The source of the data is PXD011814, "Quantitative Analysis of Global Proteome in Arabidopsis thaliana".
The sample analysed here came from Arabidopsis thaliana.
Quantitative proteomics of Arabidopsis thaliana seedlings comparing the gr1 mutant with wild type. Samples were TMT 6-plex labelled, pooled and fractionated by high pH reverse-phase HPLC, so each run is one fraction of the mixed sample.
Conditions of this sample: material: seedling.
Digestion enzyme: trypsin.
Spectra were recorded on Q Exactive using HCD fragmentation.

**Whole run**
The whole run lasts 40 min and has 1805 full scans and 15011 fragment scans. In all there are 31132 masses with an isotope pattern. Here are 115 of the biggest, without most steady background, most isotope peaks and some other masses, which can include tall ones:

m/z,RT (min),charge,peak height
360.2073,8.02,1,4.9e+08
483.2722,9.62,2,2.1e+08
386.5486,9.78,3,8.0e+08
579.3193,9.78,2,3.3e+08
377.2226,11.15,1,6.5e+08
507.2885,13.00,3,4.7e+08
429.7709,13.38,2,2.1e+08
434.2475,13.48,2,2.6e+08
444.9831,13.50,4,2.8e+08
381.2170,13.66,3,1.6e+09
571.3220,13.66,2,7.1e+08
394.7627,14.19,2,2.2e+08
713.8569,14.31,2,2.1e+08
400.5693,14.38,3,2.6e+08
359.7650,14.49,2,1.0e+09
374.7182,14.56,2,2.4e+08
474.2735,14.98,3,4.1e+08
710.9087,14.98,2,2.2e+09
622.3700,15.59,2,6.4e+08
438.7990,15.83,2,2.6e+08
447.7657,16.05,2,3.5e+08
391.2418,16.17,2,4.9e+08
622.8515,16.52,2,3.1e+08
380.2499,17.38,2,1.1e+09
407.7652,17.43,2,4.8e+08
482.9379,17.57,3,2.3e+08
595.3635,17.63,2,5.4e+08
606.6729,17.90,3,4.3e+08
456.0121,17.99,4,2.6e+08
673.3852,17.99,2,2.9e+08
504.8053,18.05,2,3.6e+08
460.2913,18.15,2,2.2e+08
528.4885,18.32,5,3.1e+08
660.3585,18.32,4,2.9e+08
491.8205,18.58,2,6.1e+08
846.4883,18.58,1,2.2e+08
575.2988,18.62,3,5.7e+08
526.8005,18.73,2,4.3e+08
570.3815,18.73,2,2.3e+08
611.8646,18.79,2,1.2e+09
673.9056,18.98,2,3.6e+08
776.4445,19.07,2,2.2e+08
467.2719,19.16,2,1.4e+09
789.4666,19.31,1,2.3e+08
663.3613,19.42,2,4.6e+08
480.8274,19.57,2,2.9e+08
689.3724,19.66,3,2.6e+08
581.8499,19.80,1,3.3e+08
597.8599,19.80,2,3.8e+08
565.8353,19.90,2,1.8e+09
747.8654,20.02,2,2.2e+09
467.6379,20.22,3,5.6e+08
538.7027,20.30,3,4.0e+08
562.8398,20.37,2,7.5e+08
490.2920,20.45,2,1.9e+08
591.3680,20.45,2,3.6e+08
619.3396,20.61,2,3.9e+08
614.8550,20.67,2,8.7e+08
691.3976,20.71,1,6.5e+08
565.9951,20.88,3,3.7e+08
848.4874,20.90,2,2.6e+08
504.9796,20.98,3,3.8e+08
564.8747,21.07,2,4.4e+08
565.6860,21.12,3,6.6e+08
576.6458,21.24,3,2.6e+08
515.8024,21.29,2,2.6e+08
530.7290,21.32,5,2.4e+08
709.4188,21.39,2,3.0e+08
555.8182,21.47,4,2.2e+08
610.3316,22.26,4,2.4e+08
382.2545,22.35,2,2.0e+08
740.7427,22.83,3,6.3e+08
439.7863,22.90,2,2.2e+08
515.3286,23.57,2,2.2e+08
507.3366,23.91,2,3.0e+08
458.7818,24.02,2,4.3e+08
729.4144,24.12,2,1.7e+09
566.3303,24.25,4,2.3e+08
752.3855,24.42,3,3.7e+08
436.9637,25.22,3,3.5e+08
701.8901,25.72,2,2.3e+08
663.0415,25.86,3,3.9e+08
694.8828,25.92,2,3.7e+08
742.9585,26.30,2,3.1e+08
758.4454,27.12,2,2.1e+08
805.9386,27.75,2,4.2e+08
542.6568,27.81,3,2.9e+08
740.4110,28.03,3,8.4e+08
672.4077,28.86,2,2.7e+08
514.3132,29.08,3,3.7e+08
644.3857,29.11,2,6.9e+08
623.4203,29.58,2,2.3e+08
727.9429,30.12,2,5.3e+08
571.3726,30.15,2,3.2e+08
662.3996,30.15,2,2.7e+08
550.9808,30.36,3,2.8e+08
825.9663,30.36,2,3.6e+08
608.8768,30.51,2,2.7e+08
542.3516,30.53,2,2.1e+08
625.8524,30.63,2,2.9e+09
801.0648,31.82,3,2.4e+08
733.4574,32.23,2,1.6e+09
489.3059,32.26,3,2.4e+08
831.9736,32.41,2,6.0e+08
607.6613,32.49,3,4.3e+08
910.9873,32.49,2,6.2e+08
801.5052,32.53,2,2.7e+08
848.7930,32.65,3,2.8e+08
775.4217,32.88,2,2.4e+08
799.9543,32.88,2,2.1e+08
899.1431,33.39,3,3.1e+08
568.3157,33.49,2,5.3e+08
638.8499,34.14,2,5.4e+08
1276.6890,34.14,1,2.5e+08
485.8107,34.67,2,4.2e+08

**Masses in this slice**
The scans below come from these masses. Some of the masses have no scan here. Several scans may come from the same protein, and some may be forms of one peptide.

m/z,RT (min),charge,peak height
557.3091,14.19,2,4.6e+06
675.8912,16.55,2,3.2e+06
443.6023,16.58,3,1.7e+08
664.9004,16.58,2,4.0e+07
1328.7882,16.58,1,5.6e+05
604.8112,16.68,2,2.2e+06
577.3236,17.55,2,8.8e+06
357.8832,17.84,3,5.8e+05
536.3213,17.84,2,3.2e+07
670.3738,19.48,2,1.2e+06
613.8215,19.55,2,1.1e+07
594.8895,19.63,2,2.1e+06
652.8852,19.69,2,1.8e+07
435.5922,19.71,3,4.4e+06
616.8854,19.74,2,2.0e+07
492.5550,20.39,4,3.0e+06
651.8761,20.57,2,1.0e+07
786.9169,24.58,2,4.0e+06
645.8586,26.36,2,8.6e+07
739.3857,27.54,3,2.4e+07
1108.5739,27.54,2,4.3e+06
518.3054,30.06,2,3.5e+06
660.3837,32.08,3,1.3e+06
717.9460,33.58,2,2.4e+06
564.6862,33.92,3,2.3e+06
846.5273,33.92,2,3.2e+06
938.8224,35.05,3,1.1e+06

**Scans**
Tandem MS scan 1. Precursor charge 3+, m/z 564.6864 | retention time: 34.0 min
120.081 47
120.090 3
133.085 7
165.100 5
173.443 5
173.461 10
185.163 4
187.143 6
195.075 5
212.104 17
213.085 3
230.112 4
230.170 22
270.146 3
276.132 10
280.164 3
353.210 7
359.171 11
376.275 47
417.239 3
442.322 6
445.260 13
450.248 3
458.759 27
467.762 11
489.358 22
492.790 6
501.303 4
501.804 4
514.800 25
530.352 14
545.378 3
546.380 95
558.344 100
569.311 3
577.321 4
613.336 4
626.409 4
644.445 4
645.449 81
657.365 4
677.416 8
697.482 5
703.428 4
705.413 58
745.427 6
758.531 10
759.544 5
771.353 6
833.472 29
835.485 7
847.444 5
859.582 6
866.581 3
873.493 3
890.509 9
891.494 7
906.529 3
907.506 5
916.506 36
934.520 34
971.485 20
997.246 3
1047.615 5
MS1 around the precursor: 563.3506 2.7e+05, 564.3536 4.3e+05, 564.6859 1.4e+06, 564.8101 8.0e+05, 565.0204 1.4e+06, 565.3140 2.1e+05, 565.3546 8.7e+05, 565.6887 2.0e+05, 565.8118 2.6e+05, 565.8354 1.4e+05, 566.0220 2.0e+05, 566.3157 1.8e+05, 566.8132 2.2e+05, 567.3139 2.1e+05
Fragment assignments: 376.28 [y1] | 489.36 [y2] | 546.38 [y3] | 645.45 [y4] | 758.53 [y5] | 859.58 [y6] | 703.43 [y11²⁺] | 445.26 [b3] | 558.34 [b4] | 705.41 [b5] | 833.47 [b6] | 934.52 [b7] | 916.51 [b7-H2O] | 530.35 [a4] | 677.42 [a5] | 906.53 [a7] | 212.10 [internal-QT-H2O] | 230.11 [internal-QT] | 276.13 [internal-FQ] | 120.08 [immonium F] | 230.17 [cleaved tag]
Rank 1: (tmt)-GTGLFQTIVGLK(tmt)
Certainty: secure
Not ruled out: none in contention
Source protein: Phosphoribulokinase, chloroplastic (At1g32060, P25697)

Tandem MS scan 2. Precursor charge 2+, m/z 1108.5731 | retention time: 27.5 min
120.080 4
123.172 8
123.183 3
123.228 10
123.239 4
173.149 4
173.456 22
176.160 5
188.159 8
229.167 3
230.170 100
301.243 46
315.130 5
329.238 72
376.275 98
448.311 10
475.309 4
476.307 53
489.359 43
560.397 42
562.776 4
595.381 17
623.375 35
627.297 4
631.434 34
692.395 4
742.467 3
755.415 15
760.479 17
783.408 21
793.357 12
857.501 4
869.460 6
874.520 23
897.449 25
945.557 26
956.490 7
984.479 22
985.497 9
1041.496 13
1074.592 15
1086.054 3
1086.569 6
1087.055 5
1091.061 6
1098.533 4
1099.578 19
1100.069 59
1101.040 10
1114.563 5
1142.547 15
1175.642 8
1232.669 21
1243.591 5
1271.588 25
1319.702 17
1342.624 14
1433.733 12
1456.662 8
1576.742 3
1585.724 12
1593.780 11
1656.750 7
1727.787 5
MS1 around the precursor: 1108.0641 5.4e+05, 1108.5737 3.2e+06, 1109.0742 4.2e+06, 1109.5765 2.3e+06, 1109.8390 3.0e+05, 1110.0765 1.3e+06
Fragment assignments: 376.28 [y1] | 489.36 [y2] | 560.40 [y3] | 631.43 [y4] | 760.48 [y5] | 874.52 [y6] | 945.56 [y7] | 1074.59 [y8] | 1175.64 [y9] | 1232.67 [y10] | 1319.70 [y11] | 1433.73 [y12] | 1593.78 [y13] | 329.24 [b1] | 476.31 [b2] | 623.38 [b3] | 783.41 [b4] | 897.45 [b5] | 984.48 [b6] | 1041.50 [b7] | 1142.55 [b8] | 1271.59 [b9] | 1342.62 [b10] | 1456.66 [b11] | 1585.72 [b12] | 1656.75 [b13] | 1727.79 [b14] | 742.47 [y5-H2O] | 1576.74 [y13-NH3] | 301.24 [a1] | 448.31 [a2] | 595.38 [a3] | 755.42 [a4] | 956.49 [a6] | 1243.59 [a9] | 1099.58 [precursor-H2O²⁺] | 1100.07 [precursor-NH3²⁺] | 315.13 [internal-EAN] | 120.08 [immonium F] | 230.17 [cleaved tag]
Rank 1: (tmt)-VFFC(cam)NSGTEANEAAIK(tmt)
Certainty: secure
Not ruled out: none in contention
Source protein: Acetylornithine aminotransferase, chloroplastic/mitochondrial (WIN1, Q9M8M7)

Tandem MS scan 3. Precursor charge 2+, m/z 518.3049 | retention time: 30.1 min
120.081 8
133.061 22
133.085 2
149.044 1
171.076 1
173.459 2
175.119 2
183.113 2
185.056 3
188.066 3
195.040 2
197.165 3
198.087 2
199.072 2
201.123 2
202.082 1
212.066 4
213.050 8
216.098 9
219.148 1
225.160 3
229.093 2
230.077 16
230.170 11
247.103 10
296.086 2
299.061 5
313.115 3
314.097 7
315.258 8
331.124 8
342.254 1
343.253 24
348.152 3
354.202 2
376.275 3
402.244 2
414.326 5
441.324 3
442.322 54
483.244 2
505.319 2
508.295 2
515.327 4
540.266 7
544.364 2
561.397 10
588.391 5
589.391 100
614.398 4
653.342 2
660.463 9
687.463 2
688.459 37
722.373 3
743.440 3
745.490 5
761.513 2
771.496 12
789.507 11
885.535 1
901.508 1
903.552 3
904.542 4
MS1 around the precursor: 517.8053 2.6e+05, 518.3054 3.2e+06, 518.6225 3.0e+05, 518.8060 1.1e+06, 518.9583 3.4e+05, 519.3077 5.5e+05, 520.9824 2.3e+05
Fragment assignments: 133.06 [y1] | 247.10 [y2] | 348.15 [y3] | 343.25 [b1] | 442.32 [b2] | 589.39 [b3] | 688.46 [b4] | 789.51 [b5] | 903.55 [b6] | 229.09 [y2-H2O] | 230.08 [y2-NH3] | 331.12 [y3-NH3] | 771.50 [b5-H2O] | 885.54 [b6-H2O] | 315.26 [a1] | 414.33 [a2] | 561.40 [a3] | 660.46 [a4] | 761.51 [a5] | 183.11 [internal-VT-H2O] | 198.09 [internal-TN-H2O] | 201.12 [internal-VT] | 216.10 [internal-TN] | 120.08 [immonium F] | 230.17 [cleaved tag]
Rank 1: (tmt)-LVFVTNN
Certainty: secure
Not ruled out: none in contention
Source protein: Phosphoglycolate phosphatase 1B, chloroplastic (PGLP1B, P0DKC4) (or a close relative)

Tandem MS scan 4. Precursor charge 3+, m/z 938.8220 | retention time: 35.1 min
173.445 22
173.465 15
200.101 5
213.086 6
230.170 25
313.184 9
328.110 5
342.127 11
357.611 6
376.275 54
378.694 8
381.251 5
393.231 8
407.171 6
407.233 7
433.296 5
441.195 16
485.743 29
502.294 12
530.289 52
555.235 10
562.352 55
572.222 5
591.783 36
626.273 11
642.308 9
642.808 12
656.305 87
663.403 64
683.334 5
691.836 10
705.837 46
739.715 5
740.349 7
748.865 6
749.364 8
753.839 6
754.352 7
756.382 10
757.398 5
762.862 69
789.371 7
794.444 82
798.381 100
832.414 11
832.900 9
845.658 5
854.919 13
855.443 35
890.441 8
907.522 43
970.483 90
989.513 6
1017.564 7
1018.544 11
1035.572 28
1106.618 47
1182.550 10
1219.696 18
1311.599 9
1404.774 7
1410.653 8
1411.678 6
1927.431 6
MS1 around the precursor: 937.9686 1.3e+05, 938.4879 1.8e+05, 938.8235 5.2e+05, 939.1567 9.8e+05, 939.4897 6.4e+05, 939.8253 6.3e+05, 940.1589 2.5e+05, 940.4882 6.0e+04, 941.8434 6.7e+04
Fragment assignments: 376.28 [y1] | 562.35 [y2] | 663.40 [y3] | 794.44 [y4] | 907.52 [y5] | 1035.57 [y6] | 1106.62 [y7] | 1219.70 [y8] | 1404.77 [y10] | 393.23 [b1] | 530.29 [b2] | 756.38 [b4] | 378.69 [b4²⁺] | 855.44 [b5] | 970.48 [b6] | 485.74 [b6²⁺] | 1182.55 [b8] | 591.78 [b8²⁺] | 1311.60 [b9] | 656.31 [b9²⁺] | 1410.65 [b10] | 705.84 [b10²⁺] | 762.86 [b11²⁺] | 798.38 [b12²⁺] | 854.92 [b13²⁺] | 890.44 [b14²⁺] | 1017.56 [y6-H2O] | 1018.54 [y6-NH3] | 754.35 [b11-NH3²⁺] | 789.37 [b12-H2O²⁺] | 502.29 [a2] | 200.10 [internal-AQ] | 213.09 [internal-DP] | 313.18 [internal-LAQ] | 328.11 [internal-DPD] | 342.13 [internal-PDE] | 441.20 [internal-PEVD] | 555.24 [internal-PDEVN] | 626.27 [internal-PDEVNA] | 230.17 [cleaved tag]
Rank 1: (tmt)-YHPEVDPDEVNALAQLMTWK(tmt)
Certainty: secure
Not ruled out: none in contention
Source protein: Glutamate dehydrogenase 2 (GDH2, Q38946) (or a close relative)

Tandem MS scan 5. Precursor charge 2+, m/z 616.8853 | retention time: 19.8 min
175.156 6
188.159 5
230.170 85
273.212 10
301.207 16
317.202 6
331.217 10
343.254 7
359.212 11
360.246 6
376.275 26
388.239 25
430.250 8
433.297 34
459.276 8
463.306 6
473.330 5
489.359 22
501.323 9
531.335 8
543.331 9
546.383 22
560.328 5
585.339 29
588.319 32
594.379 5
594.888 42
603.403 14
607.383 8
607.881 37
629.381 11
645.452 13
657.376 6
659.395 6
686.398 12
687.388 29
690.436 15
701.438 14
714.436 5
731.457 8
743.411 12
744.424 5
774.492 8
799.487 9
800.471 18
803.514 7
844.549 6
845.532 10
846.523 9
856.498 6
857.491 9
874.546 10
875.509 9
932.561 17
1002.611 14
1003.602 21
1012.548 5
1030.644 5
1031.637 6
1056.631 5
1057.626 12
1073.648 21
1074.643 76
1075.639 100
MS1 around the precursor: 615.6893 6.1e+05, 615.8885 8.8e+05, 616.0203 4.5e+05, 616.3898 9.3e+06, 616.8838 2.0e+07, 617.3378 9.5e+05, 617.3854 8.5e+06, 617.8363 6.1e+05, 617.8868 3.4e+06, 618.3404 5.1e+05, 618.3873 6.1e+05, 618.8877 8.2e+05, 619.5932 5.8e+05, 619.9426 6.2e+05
Fragment assignments: 376.28 [y1] | 433.30 [y2] | 546.38 [y3] | 645.45 [y4] | 774.49 [y5] | 845.53 [y6] | 932.56 [y7] | 301.21 [b1] | 388.24 [b2] | 459.28 [b3] | 588.32 [b4] | 687.39 [b5] | 800.47 [b6] | 857.49 [b7] | 273.21 [a1] | 360.25 [a2] | 560.33 [a4] | 659.40 [a5] | 607.88 [precursor-H2O²⁺] | 230.17 [cleaved tag]
Rank 1: (tmt)-ASAEVLGK(tmt)
Certainty: secure
Not ruled out: none in contention
Source protein: Probable inactive receptor kinase RLK902 (RLK902, Q9LVI6) (or a close relative)
Probably co-isolated: (tmt)-SAIQGIGK(tmt) (2+, m/z 616.39): 501.32 [b3] | 603.40 [y4] | 629.38 [b4] | 686.40 [b5] | 731.46 [y5] | 799.49 [b6] | 844.55 [y6]

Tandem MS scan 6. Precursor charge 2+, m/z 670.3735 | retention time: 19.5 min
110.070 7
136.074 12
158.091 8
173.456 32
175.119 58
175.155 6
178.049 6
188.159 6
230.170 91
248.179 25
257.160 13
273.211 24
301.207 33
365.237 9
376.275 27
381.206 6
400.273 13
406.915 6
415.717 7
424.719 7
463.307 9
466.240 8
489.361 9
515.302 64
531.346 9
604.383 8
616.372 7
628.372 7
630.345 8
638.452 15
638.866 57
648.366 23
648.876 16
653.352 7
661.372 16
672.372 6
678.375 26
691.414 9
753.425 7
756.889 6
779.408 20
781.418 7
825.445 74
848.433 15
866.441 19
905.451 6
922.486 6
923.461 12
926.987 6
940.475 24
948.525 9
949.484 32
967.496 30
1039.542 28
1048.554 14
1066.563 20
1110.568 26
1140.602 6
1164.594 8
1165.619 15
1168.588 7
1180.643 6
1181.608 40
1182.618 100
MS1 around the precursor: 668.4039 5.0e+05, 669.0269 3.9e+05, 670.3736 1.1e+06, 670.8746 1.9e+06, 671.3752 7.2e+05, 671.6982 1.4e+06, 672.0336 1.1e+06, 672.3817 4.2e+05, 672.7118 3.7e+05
Fragment assignments: 175.12 [y1] | 825.45 [y7] | 940.48 [y8] | 1039.54 [y9] | 301.21 [b1] | 400.27 [b2] | 515.30 [b3] | 678.38 [b4] | 779.41 [b5] | 866.44 [b6] | 967.50 [b7] | 1066.56 [b8] | 1165.62 [b9] | 158.09 [y1-NH3] | 257.16 [y2-NH3] | 923.46 [y8-NH3] | 848.43 [b6-H2O] | 949.48 [b7-H2O] | 1048.55 [b8-H2O] | 273.21 [a1] | 661.37 [precursor-H2O²⁺] | 136.07 [immonium Y] | 230.17 [cleaved tag]
Rank 1: (tmt)-AVDYTSTVVR
Certainty: secure
Not ruled out: none in contention
Source protein: Flowering time control protein FY (FY, Q6NLV4)

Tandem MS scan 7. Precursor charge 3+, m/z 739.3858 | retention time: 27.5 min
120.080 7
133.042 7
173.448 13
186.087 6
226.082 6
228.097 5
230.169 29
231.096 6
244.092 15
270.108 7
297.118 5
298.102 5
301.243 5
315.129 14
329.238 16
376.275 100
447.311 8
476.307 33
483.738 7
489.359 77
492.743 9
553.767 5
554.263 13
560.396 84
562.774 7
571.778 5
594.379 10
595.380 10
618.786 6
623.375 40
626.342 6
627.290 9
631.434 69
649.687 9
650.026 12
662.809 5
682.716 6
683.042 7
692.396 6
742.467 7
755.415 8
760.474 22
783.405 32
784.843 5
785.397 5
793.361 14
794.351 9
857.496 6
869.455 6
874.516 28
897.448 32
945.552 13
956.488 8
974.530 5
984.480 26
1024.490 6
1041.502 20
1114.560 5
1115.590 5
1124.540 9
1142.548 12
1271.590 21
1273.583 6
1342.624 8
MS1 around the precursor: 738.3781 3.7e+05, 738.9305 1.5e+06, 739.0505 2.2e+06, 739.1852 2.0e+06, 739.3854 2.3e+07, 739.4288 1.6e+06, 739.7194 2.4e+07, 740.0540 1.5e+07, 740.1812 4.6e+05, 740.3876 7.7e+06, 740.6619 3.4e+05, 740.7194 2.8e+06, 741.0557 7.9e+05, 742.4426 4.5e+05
Same neutral mass as scan 2, at another charge and at about the same time. Shared peaks include scan 2's b10, y1, y2, y3, y4, y5, y6 and y7.
Fragment assignments: 376.28 [y1] | 489.36 [y2] | 560.40 [y3] | 631.43 [y4] | 760.47 [y5] | 874.52 [y6] | 945.55 [y7] | 329.24 [b1] | 476.31 [b2] | 623.38 [b3] | 783.41 [b4] | 897.45 [b5] | 984.48 [b6] | 1041.50 [b7] | 1142.55 [b8] | 1271.59 [b9] | 1342.62 [b10] | 742.47 [y5-H2O] | 857.50 [y6-NH3] | 1124.54 [b8-H2O] | 301.24 [a1] | 595.38 [a3] | 755.42 [a4] | 869.46 [a5] | 956.49 [a6] | 1114.56 [a8] | 186.09 [internal-AN] | 226.08 [internal-NE-H2O] | 231.10 [internal-TE] | 244.09 [internal-NE] | 297.12 [internal-EAN-H2O] | 315.13 [internal-EAN] | 120.08 [immonium F] | 133.04 [immonium C(cam)] | 230.17 [cleaved tag]
Rank 1: (tmt)-VFFC(cam)NSGTEANEAAIK(tmt)
Certainty: secure
Not ruled out: none in contention
Source protein: Acetylornithine aminotransferase, chloroplastic/mitochondrial (WIN1, Q9M8M7)

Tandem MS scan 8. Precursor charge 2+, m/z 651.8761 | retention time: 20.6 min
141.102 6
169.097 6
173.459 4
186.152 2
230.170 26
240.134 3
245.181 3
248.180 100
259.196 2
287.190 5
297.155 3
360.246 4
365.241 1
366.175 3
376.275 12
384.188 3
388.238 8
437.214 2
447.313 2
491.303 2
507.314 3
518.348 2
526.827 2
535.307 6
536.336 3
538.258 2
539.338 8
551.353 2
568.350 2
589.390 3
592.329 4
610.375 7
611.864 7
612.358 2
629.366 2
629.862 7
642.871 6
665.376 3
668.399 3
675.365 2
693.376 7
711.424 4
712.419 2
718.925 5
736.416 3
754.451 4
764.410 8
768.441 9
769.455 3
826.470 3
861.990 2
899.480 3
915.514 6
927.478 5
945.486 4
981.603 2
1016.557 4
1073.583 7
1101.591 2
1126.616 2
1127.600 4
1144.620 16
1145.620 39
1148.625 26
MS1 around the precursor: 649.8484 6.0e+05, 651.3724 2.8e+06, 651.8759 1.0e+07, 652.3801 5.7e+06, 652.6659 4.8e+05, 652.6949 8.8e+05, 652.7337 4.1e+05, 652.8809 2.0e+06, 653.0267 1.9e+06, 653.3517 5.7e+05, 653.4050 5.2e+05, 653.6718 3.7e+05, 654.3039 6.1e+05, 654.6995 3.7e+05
Fragment assignments: 376.28 [y1] | 539.34 [y2] | 610.38 [y3] | 711.42 [y4] | 768.44 [y5] | 915.51 [y6] | 1016.56 [y7] | 287.19 [b1] | 388.24 [b2] | 535.31 [b3] | 592.33 [b4] | 693.38 [b5] | 764.41 [b6] | 927.48 [b7] | 675.37 [b5-H2O] | 259.20 [a1] | 360.25 [a2] | 507.31 [a3] | 665.38 [a5] | 736.42 [a6] | 899.48 [a7] | 642.87 [precursor-H2O²⁺] | 230.17 [cleaved tag]
Rank 1: (tmt)-GTFGTAYK(tmt)
Certainty: secure
Not ruled out: none in contention
Source protein: Probable inactive receptor kinase RLK902 (RLK902, Q9LVI6) (or a close relative)

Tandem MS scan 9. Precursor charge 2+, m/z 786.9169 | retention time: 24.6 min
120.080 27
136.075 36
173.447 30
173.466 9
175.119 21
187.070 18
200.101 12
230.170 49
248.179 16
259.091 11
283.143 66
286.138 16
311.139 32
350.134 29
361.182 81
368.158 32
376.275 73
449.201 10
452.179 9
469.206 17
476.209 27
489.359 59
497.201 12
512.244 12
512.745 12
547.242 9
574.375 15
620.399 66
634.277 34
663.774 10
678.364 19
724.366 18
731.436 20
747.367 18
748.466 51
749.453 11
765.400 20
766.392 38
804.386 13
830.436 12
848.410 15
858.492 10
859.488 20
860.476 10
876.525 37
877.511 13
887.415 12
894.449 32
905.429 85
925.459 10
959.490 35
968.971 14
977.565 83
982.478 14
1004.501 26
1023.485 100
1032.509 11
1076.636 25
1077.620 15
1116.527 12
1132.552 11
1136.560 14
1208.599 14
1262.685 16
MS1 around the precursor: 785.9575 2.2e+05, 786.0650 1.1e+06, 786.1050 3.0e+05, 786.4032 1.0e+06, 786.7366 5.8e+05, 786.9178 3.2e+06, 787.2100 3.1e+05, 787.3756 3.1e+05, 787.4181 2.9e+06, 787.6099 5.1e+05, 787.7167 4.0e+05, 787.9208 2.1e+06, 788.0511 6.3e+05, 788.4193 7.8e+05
Fragment assignments: 376.28 [y1] | 489.36 [y2] | 620.40 [y3] | 748.47 [y4] | 876.53 [y5] | 977.57 [y6] | 1076.64 [y7] | 1262.69 [y9] | 311.14 [b2] | 368.16 [b3] | 497.20 [b4] | 731.44 [y4-NH3] | 859.49 [y5-NH3] | 283.14 [a2] | 469.21 [a4] | 286.14 [internal-GEV] | 350.13 [internal-YGE] | 449.20 [internal-YGEV] | 120.08 [immonium F] | 136.08 [immonium Y] | 230.17 [cleaved tag]
Rank 1: FYGEVTQQMLK(tmt)
Certainty: secure
Not ruled out: none in contention
Source protein: Phosphoribulokinase, chloroplastic (At1g32060, P25697)

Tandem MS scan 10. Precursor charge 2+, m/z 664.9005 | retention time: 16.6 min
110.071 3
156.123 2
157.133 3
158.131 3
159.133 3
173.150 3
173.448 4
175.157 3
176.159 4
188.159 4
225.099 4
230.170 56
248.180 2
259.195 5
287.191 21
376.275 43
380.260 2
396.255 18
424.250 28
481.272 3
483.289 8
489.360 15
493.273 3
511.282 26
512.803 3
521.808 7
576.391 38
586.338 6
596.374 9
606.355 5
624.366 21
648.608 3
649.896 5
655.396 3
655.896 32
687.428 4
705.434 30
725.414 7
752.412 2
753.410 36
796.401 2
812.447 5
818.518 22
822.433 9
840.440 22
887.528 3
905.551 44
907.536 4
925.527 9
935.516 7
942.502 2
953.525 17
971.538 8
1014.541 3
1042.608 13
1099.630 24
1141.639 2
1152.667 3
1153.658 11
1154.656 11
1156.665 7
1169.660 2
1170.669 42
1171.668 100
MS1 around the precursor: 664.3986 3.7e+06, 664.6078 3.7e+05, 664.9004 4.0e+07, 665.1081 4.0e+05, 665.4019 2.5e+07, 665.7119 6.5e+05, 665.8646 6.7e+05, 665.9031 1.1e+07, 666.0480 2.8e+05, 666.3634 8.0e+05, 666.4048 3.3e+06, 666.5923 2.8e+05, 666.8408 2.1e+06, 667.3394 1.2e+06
Fragment assignments: 376.28 [y1] | 489.36 [y2] | 576.39 [y3] | 705.43 [y4] | 818.52 [y5] | 905.55 [y6] | 1042.61 [y7] | 521.81 [y7²⁺] | 287.19 [b1] | 424.25 [b2] | 511.28 [b3] | 624.37 [b4] | 753.41 [b5] | 840.44 [b6] | 953.53 [b7] | 687.43 [y4-H2O] | 512.80 [y7-H2O²⁺] | 493.27 [b3-H2O] | 606.36 [b4-H2O] | 822.43 [b6-H2O] | 935.52 [b7-H2O] | 259.20 [a1] | 396.26 [a2] | 483.29 [a3] | 596.37 [a4] | 725.41 [a5] | 812.45 [a6] | 925.53 [a7] | 655.90 [precursor-H2O²⁺] | 225.10 [internal-HS] | 110.07 [immonium H] | 230.17 [cleaved tag]
Rank 1: (tmt)-GHSLESIK(tmt)
Certainty: secure
Not ruled out: none in contention
Source protein: Phosphoribulokinase, chloroplastic (At1g32060, P25697)

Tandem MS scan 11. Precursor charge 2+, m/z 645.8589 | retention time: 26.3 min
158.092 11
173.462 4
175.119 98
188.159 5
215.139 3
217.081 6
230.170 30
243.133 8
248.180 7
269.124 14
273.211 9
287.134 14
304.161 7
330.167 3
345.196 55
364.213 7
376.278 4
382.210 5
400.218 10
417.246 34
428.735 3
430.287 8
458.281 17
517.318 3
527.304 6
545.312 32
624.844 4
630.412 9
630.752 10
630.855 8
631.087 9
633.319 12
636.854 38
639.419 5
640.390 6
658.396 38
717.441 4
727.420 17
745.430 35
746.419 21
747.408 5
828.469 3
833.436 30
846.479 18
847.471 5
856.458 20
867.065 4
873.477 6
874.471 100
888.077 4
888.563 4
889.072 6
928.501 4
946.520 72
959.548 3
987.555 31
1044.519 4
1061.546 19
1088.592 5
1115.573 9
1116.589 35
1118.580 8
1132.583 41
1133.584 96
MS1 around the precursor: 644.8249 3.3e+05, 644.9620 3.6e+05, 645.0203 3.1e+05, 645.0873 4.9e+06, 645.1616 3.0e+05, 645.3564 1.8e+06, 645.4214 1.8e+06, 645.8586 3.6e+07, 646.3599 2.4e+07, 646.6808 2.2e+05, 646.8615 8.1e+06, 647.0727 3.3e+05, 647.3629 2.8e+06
Fragment assignments: 175.12 [y1] | 304.16 [y2] | 417.25 [y3] | 633.32 [y5] | 833.44 [y7] | 946.52 [y8] | 345.20 [b1] | 458.28 [b2] | 545.31 [b3] | 658.40 [b4] | 745.43 [b5] | 874.47 [b6] | 987.56 [b7] | 1116.59 [b8] | 158.09 [y1-NH3] | 287.13 [y2-NH3] | 400.22 [y3-NH3] | 928.50 [y8-H2O] | 527.30 [b3-H2O] | 640.39 [b4-H2O] | 727.42 [b5-H2O] | 856.46 [b6-H2O] | 430.29 [a2] | 517.32 [a3] | 846.48 [a6] | 636.85 [precursor-H2O²⁺] | 215.14 [internal-EL-CO] | 217.08 [internal-SE] | 243.13 [internal-EL] | 330.17 [internal-LSE] | 230.17 [cleaved tag]
Rank 1: (tmt)-DLSLSELER
Certainty: secure
Not ruled out: none in contention
Source protein: Glutamate dehydrogenase 2 (GDH2, Q38946)

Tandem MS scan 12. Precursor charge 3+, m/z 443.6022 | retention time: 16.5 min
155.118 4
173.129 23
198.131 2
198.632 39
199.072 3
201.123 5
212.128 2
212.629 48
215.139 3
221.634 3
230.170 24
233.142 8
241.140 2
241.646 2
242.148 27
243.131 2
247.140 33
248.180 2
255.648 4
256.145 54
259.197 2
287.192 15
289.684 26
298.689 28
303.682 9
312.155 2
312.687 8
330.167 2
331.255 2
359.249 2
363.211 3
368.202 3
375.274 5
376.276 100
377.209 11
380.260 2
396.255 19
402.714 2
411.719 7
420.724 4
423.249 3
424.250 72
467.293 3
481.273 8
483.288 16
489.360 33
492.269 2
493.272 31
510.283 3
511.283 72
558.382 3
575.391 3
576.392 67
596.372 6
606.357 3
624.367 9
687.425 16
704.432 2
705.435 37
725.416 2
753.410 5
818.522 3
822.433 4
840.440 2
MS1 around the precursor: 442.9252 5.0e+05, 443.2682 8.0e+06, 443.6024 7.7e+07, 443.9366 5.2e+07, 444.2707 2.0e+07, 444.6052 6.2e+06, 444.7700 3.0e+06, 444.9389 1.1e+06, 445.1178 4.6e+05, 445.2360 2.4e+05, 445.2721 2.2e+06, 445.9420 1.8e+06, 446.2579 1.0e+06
The same neutral mass as scan 10, in a different charge state and at about the same time. Shared peaks include that scan's b4, b5, b6, y1, y2, y3, y4 and y5.
Fragment assignments: 376.28 [y1] | 489.36 [y2] | 576.39 [y3] | 705.44 [y4] | 818.52 [y5] | 287.19 [b1] | 424.25 [b2] | 212.63 [b2²⁺] | 511.28 [b3] | 256.15 [b3²⁺] | 624.37 [b4] | 312.69 [b4²⁺] | 753.41 [b5] | 377.21 [b5²⁺] | 840.44 [b6] | 420.72 [b6²⁺] | 359.25 [y1-NH3] | 558.38 [y3-H2O] | 687.43 [y4-H2O] | 493.27 [b3-H2O] | 247.14 [b3-H2O²⁺] | 606.36 [b4-H2O] | 303.68 [b4-H2O²⁺] | 368.20 [b5-H2O²⁺] | 822.43 [b6-H2O] | 411.72 [b6-H2O²⁺] | 259.20 [a1] | 396.26 [a2] | 483.29 [a3] | 596.37 [a4] | 725.42 [a5] | 173.13 [internal-SL-CO] | 201.12 [internal-SL] | 312.16 [internal-SLE-H2O] | 330.17 [internal-SLE] | 230.17 [cleaved tag]
Rank 1: (tmt)-GHSLESIK(tmt)
Certainty: secure
Not ruled out: none in contention
Source protein: Phosphoribulokinase, chloroplastic (At1g32060, P25697)

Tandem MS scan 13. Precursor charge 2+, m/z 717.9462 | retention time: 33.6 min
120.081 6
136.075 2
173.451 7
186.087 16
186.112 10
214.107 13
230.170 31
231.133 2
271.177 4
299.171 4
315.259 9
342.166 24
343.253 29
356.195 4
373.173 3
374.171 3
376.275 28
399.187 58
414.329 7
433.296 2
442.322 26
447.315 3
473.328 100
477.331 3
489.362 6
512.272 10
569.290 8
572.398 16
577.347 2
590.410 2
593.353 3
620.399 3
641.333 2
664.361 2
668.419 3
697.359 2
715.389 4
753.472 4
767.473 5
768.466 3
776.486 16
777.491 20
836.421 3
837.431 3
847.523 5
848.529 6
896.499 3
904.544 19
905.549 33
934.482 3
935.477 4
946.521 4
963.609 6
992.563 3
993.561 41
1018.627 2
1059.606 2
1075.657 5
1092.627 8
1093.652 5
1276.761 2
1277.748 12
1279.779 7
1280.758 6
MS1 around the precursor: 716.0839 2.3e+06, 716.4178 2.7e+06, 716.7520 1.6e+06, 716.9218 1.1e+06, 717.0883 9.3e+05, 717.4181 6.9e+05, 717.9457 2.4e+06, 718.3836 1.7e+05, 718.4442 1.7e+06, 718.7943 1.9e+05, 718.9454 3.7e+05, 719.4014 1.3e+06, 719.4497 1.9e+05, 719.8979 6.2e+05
Fragment assignments: 376.28 [y1] | 489.36 [y2] | 620.40 [y3] | 767.47 [y4] | 896.50 [y5] | 993.56 [y6] | 1092.63 [y7] | 343.25 [b1] | 442.32 [b2] | 668.42 [b4] | 946.52 [b6] | 1059.61 [b7] | 315.26 [a1] | 414.33 [a2] | 374.17 [internal-PEF] | 120.08 [immonium F] | 230.17 [cleaved tag]
Rank 1: (tmt)-LVPEFMLK(tmt)
Certainty: secure
Not ruled out: none in contention
Source protein: Probable isoprenylcysteine alpha-carbonyl methylesterase ICMEL1 (ICMEL1, Q8VYP9)

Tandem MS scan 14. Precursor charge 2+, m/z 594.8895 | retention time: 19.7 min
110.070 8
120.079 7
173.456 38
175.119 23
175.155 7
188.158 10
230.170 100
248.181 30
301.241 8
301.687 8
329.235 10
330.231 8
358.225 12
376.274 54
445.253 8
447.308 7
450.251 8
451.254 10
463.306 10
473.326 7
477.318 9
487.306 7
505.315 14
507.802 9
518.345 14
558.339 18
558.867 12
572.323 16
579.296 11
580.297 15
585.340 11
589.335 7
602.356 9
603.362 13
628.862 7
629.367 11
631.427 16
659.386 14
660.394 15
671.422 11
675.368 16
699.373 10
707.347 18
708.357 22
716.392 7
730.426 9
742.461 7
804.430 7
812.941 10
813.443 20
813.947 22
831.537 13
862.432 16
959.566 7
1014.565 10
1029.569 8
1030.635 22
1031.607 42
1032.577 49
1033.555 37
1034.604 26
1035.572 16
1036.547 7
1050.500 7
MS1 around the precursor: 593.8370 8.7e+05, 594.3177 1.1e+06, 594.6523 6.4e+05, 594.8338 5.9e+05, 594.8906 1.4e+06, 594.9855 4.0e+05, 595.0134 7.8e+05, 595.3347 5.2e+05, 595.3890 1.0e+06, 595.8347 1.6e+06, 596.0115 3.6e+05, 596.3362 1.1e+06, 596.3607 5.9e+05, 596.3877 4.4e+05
Fragment assignments: 376.27 [y1] | 447.31 [y2] | 518.35 [y3] | 631.43 [y4] | 831.54 [y6] | 358.23 [b1] | 445.25 [b2] | 558.34 [b3] | 671.42 [b4] | 742.46 [b5] | 330.23 [a1] | 230.17 [cleaved tag]
Rank 1: (tmt)-QSIIAAK(tmt)
Certainty: secure
Not ruled out: none in contention
Source protein: UDP-rhamnose/UDP-galactose transporter 3 (URGT3, Q9FIH5)

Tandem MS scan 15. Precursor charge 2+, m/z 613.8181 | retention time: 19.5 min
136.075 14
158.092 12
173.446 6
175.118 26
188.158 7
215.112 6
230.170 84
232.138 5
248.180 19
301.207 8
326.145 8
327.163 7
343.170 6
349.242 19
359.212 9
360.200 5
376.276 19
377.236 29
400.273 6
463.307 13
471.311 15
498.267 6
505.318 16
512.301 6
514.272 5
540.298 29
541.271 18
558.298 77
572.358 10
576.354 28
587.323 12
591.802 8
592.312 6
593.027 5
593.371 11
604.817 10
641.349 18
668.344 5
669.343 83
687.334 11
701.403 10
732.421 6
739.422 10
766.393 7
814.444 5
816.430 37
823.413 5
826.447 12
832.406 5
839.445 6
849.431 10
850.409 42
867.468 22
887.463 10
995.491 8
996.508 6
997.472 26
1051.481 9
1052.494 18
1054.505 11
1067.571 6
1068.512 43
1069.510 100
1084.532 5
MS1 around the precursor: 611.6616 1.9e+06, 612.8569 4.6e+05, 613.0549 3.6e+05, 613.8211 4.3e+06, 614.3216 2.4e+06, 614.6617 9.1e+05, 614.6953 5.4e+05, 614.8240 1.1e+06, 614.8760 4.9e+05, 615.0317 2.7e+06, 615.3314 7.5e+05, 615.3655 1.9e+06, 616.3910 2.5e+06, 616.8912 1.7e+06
Fragment assignments: 175.12 [y1] | 232.14 [y2] | 360.20 [y3] | 558.30 [y5] | 687.33 [y6] | 850.41 [y7] | 377.24 [b1] | 540.30 [b2] | 669.34 [b3] | 766.39 [b4] | 995.49 [b6] | 158.09 [y1-NH3] | 215.11 [y2-NH3] | 343.17 [y3-NH3] | 541.27 [y5-NH3] | 849.43 [b5-H2O] | 349.24 [a1] | 512.30 [a2] | 641.35 [a3] | 604.82 [precursor-H2O²⁺] | 327.16 [internal-PTQ] | 136.08 [immonium Y] | 230.17 [cleaved tag]
Rank 1: (tmt)-FYEPTQGR
Certainty: probable
Not ruled out: none in contention
Source protein: ABC transporter B family member 28 (ABCB28, Q8LPQ6)

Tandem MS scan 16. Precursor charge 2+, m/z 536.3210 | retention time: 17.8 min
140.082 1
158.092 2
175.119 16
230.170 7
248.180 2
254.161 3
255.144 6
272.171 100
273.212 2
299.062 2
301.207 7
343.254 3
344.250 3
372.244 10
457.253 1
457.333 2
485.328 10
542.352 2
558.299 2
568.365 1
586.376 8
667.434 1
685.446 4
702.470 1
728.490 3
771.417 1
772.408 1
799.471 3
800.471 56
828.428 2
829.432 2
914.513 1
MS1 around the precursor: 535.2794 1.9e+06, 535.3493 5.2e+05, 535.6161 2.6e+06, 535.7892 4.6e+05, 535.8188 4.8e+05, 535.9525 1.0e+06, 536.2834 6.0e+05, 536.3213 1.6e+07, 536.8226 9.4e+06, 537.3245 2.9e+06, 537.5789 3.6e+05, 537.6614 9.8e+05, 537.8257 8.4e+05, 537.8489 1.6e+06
Fragment assignments: 175.12 [y1] | 272.17 [y2] | 301.21 [b1] | 372.24 [b2] | 485.33 [b3] | 586.38 [b4] | 685.45 [b5] | 800.47 [b6] | 158.09 [y1-NH3] | 254.16 [y2-H2O] | 255.14 [y2-NH3] | 568.37 [b4-H2O] | 667.43 [b5-H2O] | 273.21 [a1] | 344.25 [a2] | 457.33 [a3] | 230.17 [cleaved tag]
Rank 1: (tmt)-AALTVDPR
Certainty: secure
Not ruled out: none in contention
Source protein: Single-stranded DNA-binding protein WHY1, chloroplastic (WHY1, Q9M9S3)

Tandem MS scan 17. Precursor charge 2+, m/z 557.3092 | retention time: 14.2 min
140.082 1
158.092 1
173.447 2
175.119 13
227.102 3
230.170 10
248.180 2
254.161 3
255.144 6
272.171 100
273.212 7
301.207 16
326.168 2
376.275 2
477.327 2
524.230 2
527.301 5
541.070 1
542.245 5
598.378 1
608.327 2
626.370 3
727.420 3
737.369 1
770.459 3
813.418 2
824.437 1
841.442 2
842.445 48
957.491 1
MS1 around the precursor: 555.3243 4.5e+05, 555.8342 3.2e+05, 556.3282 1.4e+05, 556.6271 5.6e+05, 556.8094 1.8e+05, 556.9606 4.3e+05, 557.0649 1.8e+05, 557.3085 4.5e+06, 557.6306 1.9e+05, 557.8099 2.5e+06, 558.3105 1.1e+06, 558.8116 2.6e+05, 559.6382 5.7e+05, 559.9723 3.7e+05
Fragment assignments: 175.12 [y1] | 272.17 [y2] | 301.21 [b1] | 527.30 [b3] | 626.37 [b4] | 727.42 [b5] | 842.45 [b6] | 158.09 [y1-NH3] | 254.16 [y2-H2O] | 255.14 [y2-NH3] | 824.44 [b6-H2O] | 273.21 [a1] | 598.38 [a4] | 227.10 [internal-PE] | 326.17 [internal-PEV] | 542.25 [internal-PEVTD] | 230.17 [cleaved tag]
Rank 1: (tmt)-APEVTDPR
Certainty: secure
Not ruled out: none in contention
Source protein: Probable inactive receptor kinase RLK902 (RLK902, Q9LVI6)

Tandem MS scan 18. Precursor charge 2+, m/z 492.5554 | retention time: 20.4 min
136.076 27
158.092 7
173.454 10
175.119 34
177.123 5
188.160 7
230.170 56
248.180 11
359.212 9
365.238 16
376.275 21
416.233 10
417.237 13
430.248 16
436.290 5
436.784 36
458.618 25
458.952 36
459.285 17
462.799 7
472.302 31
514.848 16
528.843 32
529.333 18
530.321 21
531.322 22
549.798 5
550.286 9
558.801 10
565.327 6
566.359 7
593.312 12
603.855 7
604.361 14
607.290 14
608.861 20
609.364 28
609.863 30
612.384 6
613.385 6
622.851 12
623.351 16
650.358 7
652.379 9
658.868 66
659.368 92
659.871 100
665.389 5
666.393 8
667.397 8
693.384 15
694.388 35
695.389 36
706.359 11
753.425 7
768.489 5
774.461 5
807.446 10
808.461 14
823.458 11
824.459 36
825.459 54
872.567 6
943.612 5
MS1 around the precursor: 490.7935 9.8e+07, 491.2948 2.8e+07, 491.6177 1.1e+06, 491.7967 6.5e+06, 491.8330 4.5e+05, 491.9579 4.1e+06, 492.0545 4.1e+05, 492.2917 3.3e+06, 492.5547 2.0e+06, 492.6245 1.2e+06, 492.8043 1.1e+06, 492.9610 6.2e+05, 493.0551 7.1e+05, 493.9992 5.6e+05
Fragment assignments: no assignments
Rank 1: unidentified

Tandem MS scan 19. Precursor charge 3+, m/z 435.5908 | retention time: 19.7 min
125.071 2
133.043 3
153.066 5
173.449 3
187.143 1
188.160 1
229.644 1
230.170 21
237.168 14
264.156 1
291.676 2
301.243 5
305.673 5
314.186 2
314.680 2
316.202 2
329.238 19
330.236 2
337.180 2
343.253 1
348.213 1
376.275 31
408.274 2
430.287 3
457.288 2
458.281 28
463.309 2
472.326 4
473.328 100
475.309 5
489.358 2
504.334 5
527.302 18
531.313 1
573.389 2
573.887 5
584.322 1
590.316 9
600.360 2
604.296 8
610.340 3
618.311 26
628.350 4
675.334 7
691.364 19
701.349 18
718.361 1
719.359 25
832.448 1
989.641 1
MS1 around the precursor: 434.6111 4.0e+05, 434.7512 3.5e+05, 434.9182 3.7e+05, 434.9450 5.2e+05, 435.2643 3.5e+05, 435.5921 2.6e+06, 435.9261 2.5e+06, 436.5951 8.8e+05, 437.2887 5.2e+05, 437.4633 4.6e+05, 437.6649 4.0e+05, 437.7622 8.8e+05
Fragment assignments: 376.28 [y1] | 473.33 [y2] | 237.17 [y2²⁺] | 329.24 [b1] | 458.28 [b2] | 618.31 [b3] | 719.36 [b4] | 832.45 [b5] | 701.35 [b4-H2O] | 301.24 [a1] | 430.29 [a2] | 590.32 [a3] | 691.36 [a4] | 133.04 [immonium C(cam)] | 230.17 [cleaved tag]
Rank 1: (tmt)-VEC(cam)TIPK(tmt)
Certainty: probable
Not ruled out: none in contention
Source protein: Glutamate dehydrogenase 2 (GDH2, Q38946) (or a close relative)

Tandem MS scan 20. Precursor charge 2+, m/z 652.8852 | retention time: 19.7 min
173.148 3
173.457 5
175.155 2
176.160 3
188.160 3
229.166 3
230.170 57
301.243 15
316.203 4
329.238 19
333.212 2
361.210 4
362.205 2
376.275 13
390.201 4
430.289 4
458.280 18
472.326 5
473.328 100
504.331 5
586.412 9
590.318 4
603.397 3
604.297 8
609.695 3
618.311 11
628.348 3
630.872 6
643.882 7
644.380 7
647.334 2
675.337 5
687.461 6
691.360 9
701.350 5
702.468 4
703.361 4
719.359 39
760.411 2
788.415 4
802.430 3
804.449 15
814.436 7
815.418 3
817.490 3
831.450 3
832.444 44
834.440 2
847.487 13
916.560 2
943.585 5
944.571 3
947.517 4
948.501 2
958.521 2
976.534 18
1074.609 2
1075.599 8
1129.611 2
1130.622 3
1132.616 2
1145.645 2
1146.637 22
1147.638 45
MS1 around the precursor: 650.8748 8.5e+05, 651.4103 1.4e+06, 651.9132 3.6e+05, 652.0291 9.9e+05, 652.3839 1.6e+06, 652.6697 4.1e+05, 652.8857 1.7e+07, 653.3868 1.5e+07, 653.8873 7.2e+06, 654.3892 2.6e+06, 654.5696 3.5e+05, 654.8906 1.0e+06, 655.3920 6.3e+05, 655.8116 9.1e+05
The same neutral mass as scan 19, at another charge and at about the same time. Recurring here: scan 19's b1, b2, b3, b4, b5, y1 and y2.
Fragment assignments: 376.28 [y1] | 473.33 [y2] | 586.41 [y3] | 687.46 [y4] | 847.49 [y5] | 976.53 [y6] | 329.24 [b1] | 458.28 [b2] | 618.31 [b3] | 719.36 [b4] | 832.44 [b5] | 958.52 [y6-H2O] | 701.35 [b4-H2O] | 814.44 [b5-H2O] | 301.24 [a1] | 430.29 [a2] | 590.32 [a3] | 691.36 [a4] | 804.45 [a5] | 643.88 [precursor-H2O²⁺] | 230.17 [cleaved tag] | 644.38 [precursor-H2O²⁺ iso1]
Rank 1: (tmt)-VEC(cam)TIPK(tmt)
Certainty: secure
Not ruled out: none in contention
Source protein: Glutamate dehydrogenase 2 (GDH2, Q38946) (or a close relative)

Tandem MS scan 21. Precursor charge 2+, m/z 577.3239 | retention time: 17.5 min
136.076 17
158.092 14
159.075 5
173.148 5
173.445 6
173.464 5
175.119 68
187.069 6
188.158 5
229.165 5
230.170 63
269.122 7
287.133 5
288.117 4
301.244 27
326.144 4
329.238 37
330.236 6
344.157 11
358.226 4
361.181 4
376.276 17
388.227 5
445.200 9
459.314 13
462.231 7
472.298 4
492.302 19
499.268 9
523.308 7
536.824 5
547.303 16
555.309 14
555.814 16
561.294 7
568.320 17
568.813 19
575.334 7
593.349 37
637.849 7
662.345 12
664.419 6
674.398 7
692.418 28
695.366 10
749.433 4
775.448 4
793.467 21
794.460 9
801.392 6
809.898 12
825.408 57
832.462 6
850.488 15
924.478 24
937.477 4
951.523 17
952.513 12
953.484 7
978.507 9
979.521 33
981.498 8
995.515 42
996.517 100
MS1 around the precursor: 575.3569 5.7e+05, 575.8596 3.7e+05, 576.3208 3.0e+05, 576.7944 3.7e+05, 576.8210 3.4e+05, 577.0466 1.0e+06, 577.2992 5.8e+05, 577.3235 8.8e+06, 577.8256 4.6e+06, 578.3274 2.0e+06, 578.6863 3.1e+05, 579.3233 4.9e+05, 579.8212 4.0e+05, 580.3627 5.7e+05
Fragment assignments: 175.12 [y1] | 361.18 [y3] | 462.23 [y4] | 561.29 [y5] | 662.35 [y6] | 825.41 [y7] | 329.24 [b1] | 492.30 [b2] | 593.35 [b3] | 692.42 [b4] | 793.47 [b5] | 850.49 [b6] | 979.52 [b7] | 158.09 [y1-NH3] | 287.13 [y2-NH3] | 344.16 [y3-NH3] | 445.20 [y4-NH3] | 575.33 [b3-H2O] | 674.40 [b4-H2O] | 775.45 [b5-H2O] | 301.24 [a1] | 664.42 [a4] | 568.32 [precursor-H2O²⁺] | 568.81 [precursor-NH3²⁺] | 159.08 [internal-TG] | 187.07 [internal-GE] | 288.12 [internal-TGE] | 136.08 [immonium Y] | 230.17 [cleaved tag]
Rank 1: (tmt)-VYTVTGER
Certainty: secure
Not ruled out: none in contention
Source protein: Syntaxin-132 (SYP132, Q8VZU2)

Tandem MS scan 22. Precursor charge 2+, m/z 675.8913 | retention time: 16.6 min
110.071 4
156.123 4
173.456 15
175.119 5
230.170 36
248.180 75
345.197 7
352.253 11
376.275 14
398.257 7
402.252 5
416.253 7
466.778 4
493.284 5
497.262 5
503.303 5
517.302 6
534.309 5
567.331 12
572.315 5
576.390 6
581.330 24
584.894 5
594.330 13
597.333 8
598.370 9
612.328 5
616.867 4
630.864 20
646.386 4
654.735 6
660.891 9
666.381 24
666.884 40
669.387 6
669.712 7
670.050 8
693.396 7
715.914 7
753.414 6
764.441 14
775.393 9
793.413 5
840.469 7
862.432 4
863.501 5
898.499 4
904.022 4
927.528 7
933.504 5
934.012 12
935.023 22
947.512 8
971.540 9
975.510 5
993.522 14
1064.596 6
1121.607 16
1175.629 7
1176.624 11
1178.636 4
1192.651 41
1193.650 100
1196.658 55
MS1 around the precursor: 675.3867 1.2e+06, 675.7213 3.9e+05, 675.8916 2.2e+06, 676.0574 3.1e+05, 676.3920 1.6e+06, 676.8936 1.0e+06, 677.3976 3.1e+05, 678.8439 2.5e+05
Fragment assignments: 376.28 [y1] | 576.39 [y3] | 927.53 [y6] | 1064.60 [y7] | 775.39 [b5] | 862.43 [b6] | 975.51 [b7] | 947.51 [a7] | 666.88 [precursor-H2O²⁺] | 110.07 [immonium H] | 230.17 [cleaved tag]
Rank 1: (tmt)-GHSLESIK(tmt) plus a sodium ion in place of a proton (+21.982 Da), site not determined
Certainty: uncertain
Not ruled out: none in contention
Source protein: Phosphoribulokinase, chloroplastic (At1g32060, P25697), if the peptide is right

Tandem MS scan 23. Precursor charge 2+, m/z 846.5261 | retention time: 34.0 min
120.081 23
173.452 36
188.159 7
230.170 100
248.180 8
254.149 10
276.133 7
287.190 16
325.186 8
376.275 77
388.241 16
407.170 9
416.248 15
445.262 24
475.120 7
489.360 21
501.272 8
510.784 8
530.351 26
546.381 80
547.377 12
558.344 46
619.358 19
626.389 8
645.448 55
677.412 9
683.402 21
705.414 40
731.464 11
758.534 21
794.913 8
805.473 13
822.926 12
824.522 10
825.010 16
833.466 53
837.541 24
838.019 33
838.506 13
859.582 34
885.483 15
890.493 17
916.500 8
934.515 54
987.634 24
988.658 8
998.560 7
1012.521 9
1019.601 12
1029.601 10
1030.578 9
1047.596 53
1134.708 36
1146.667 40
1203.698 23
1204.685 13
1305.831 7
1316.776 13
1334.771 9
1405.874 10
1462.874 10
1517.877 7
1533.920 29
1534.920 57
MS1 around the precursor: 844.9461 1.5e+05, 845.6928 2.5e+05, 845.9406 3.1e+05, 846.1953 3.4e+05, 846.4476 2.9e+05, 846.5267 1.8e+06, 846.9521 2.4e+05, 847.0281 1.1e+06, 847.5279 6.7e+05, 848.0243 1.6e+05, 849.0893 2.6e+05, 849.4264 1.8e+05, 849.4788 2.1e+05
Same neutral mass as scan 1, at another charge and at about the same time. Shared peaks include scan 1's b6, b7, y1, y2, y3, y4, y5 and y6.
Fragment assignments: 376.28 [y1] | 489.36 [y2] | 546.38 [y3] | 645.45 [y4] | 758.53 [y5] | 859.58 [y6] | 987.63 [y7] | 1134.71 [y8] | 1405.87 [y11] | 287.19 [b1] | 388.24 [b2] | 445.26 [b3] | 558.34 [b4] | 705.41 [b5] | 833.47 [b6] | 934.52 [b7] | 1047.60 [b8] | 1146.67 [b9] | 1203.70 [b10] | 1316.78 [b11] | 916.50 [b7-H2O] | 1029.60 [b8-H2O] | 1030.58 [b8-NH3] | 530.35 [a4] | 805.47 [a6] | 1019.60 [a8] | 838.02 [precursor-NH3²⁺] | 276.13 [internal-FQ] | 120.08 [immonium F] | 230.17 [cleaved tag]
Rank 1: (tmt)-GTGLFQTIVGLK(tmt)
Certainty: secure
Not ruled out: none in contention
Source protein: Phosphoribulokinase, chloroplastic (At1g32060, P25697)

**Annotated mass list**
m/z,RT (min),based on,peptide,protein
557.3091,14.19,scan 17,(tmt)-APEVTDPR,RLK902
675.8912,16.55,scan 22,(tmt)-GHSLESIK(tmt) + a sodium ion in place of a proton (+21.982 Da) (site open) (only a guess),"At1g32060, if the peptide is right"
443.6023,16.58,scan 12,(tmt)-GHSLESIK(tmt),At1g32060
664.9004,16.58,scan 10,(tmt)-GHSLESIK(tmt),At1g32060
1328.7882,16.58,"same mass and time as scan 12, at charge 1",(tmt)-GHSLESIK(tmt),At1g32060
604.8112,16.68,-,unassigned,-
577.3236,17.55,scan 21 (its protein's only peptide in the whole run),(tmt)-VYTVTGER,SYP132 (rests on one peptide)
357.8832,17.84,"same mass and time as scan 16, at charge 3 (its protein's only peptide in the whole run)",(tmt)-AALTVDPR,WHY1 (rests on one peptide)
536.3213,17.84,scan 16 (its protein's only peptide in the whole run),(tmt)-AALTVDPR,WHY1 (rests on one peptide)
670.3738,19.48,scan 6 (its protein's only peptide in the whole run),(tmt)-AVDYTSTVVR,FY (rests on one peptide)
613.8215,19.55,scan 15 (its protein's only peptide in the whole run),(tmt)-FYEPTQGR,ABCB28 (rests on one peptide)
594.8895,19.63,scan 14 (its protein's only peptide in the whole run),(tmt)-QSIIAAK(tmt),URGT3 (rests on one peptide)
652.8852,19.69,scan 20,(tmt)-VEC(cam)TIPK(tmt),GDH2 (or a close relative)
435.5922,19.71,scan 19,(tmt)-VEC(cam)TIPK(tmt),GDH2 (or a close relative)
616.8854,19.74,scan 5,(tmt)-ASAEVLGK(tmt),RLK902 (or a close relative)
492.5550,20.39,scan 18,unassigned,-
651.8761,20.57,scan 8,(tmt)-GTFGTAYK(tmt),RLK902 (or a close relative)
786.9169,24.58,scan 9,FYGEVTQQMLK(tmt),At1g32060
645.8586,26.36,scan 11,(tmt)-DLSLSELER,GDH2
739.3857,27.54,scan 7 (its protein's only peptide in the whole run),(tmt)-VFFC(cam)NSGTEANEAAIK(tmt),WIN1 (rests on one peptide)
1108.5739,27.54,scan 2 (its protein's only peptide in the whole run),(tmt)-VFFC(cam)NSGTEANEAAIK(tmt),WIN1 (rests on one peptide)
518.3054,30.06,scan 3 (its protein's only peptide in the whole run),(tmt)-LVFVTNN,PGLP1B (or a close relative) (rests on one peptide)
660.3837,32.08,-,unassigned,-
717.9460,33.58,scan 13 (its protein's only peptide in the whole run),(tmt)-LVPEFMLK(tmt),ICMEL1 (rests on one peptide)
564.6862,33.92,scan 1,(tmt)-GTGLFQTIVGLK(tmt),At1g32060
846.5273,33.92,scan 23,(tmt)-GTGLFQTIVGLK(tmt),At1g32060
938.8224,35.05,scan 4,(tmt)-YHPEVDPDEVNALAQLMTWK(tmt),GDH2 (or a close relative)

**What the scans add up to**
- Scans 1, 9, 10, 12 and 23: 3 peptides of Phosphoribulokinase, chloroplastic (At1g32060, P25697). These scans cover residues 210-217, 343-353 and 363-374 of its 395 residues. Scan 22 may belong here too.
- Scans 4, 11, 19 and 20: 3 peptides of Glutamate dehydrogenase 2 (GDH2, Q38946). These scans cover residues 37-43, 71-90 and 111-119 of its 411 residues. 2 of the peptides could also come from a close relative.
- Scans 5, 8 and 17: 3 peptides of Probable inactive receptor kinase RLK902 (RLK902, Q9LVI6). These scans cover residues 366-381 and 530-537 of its 647 residues. 2 of the peptides could also come from a close relative.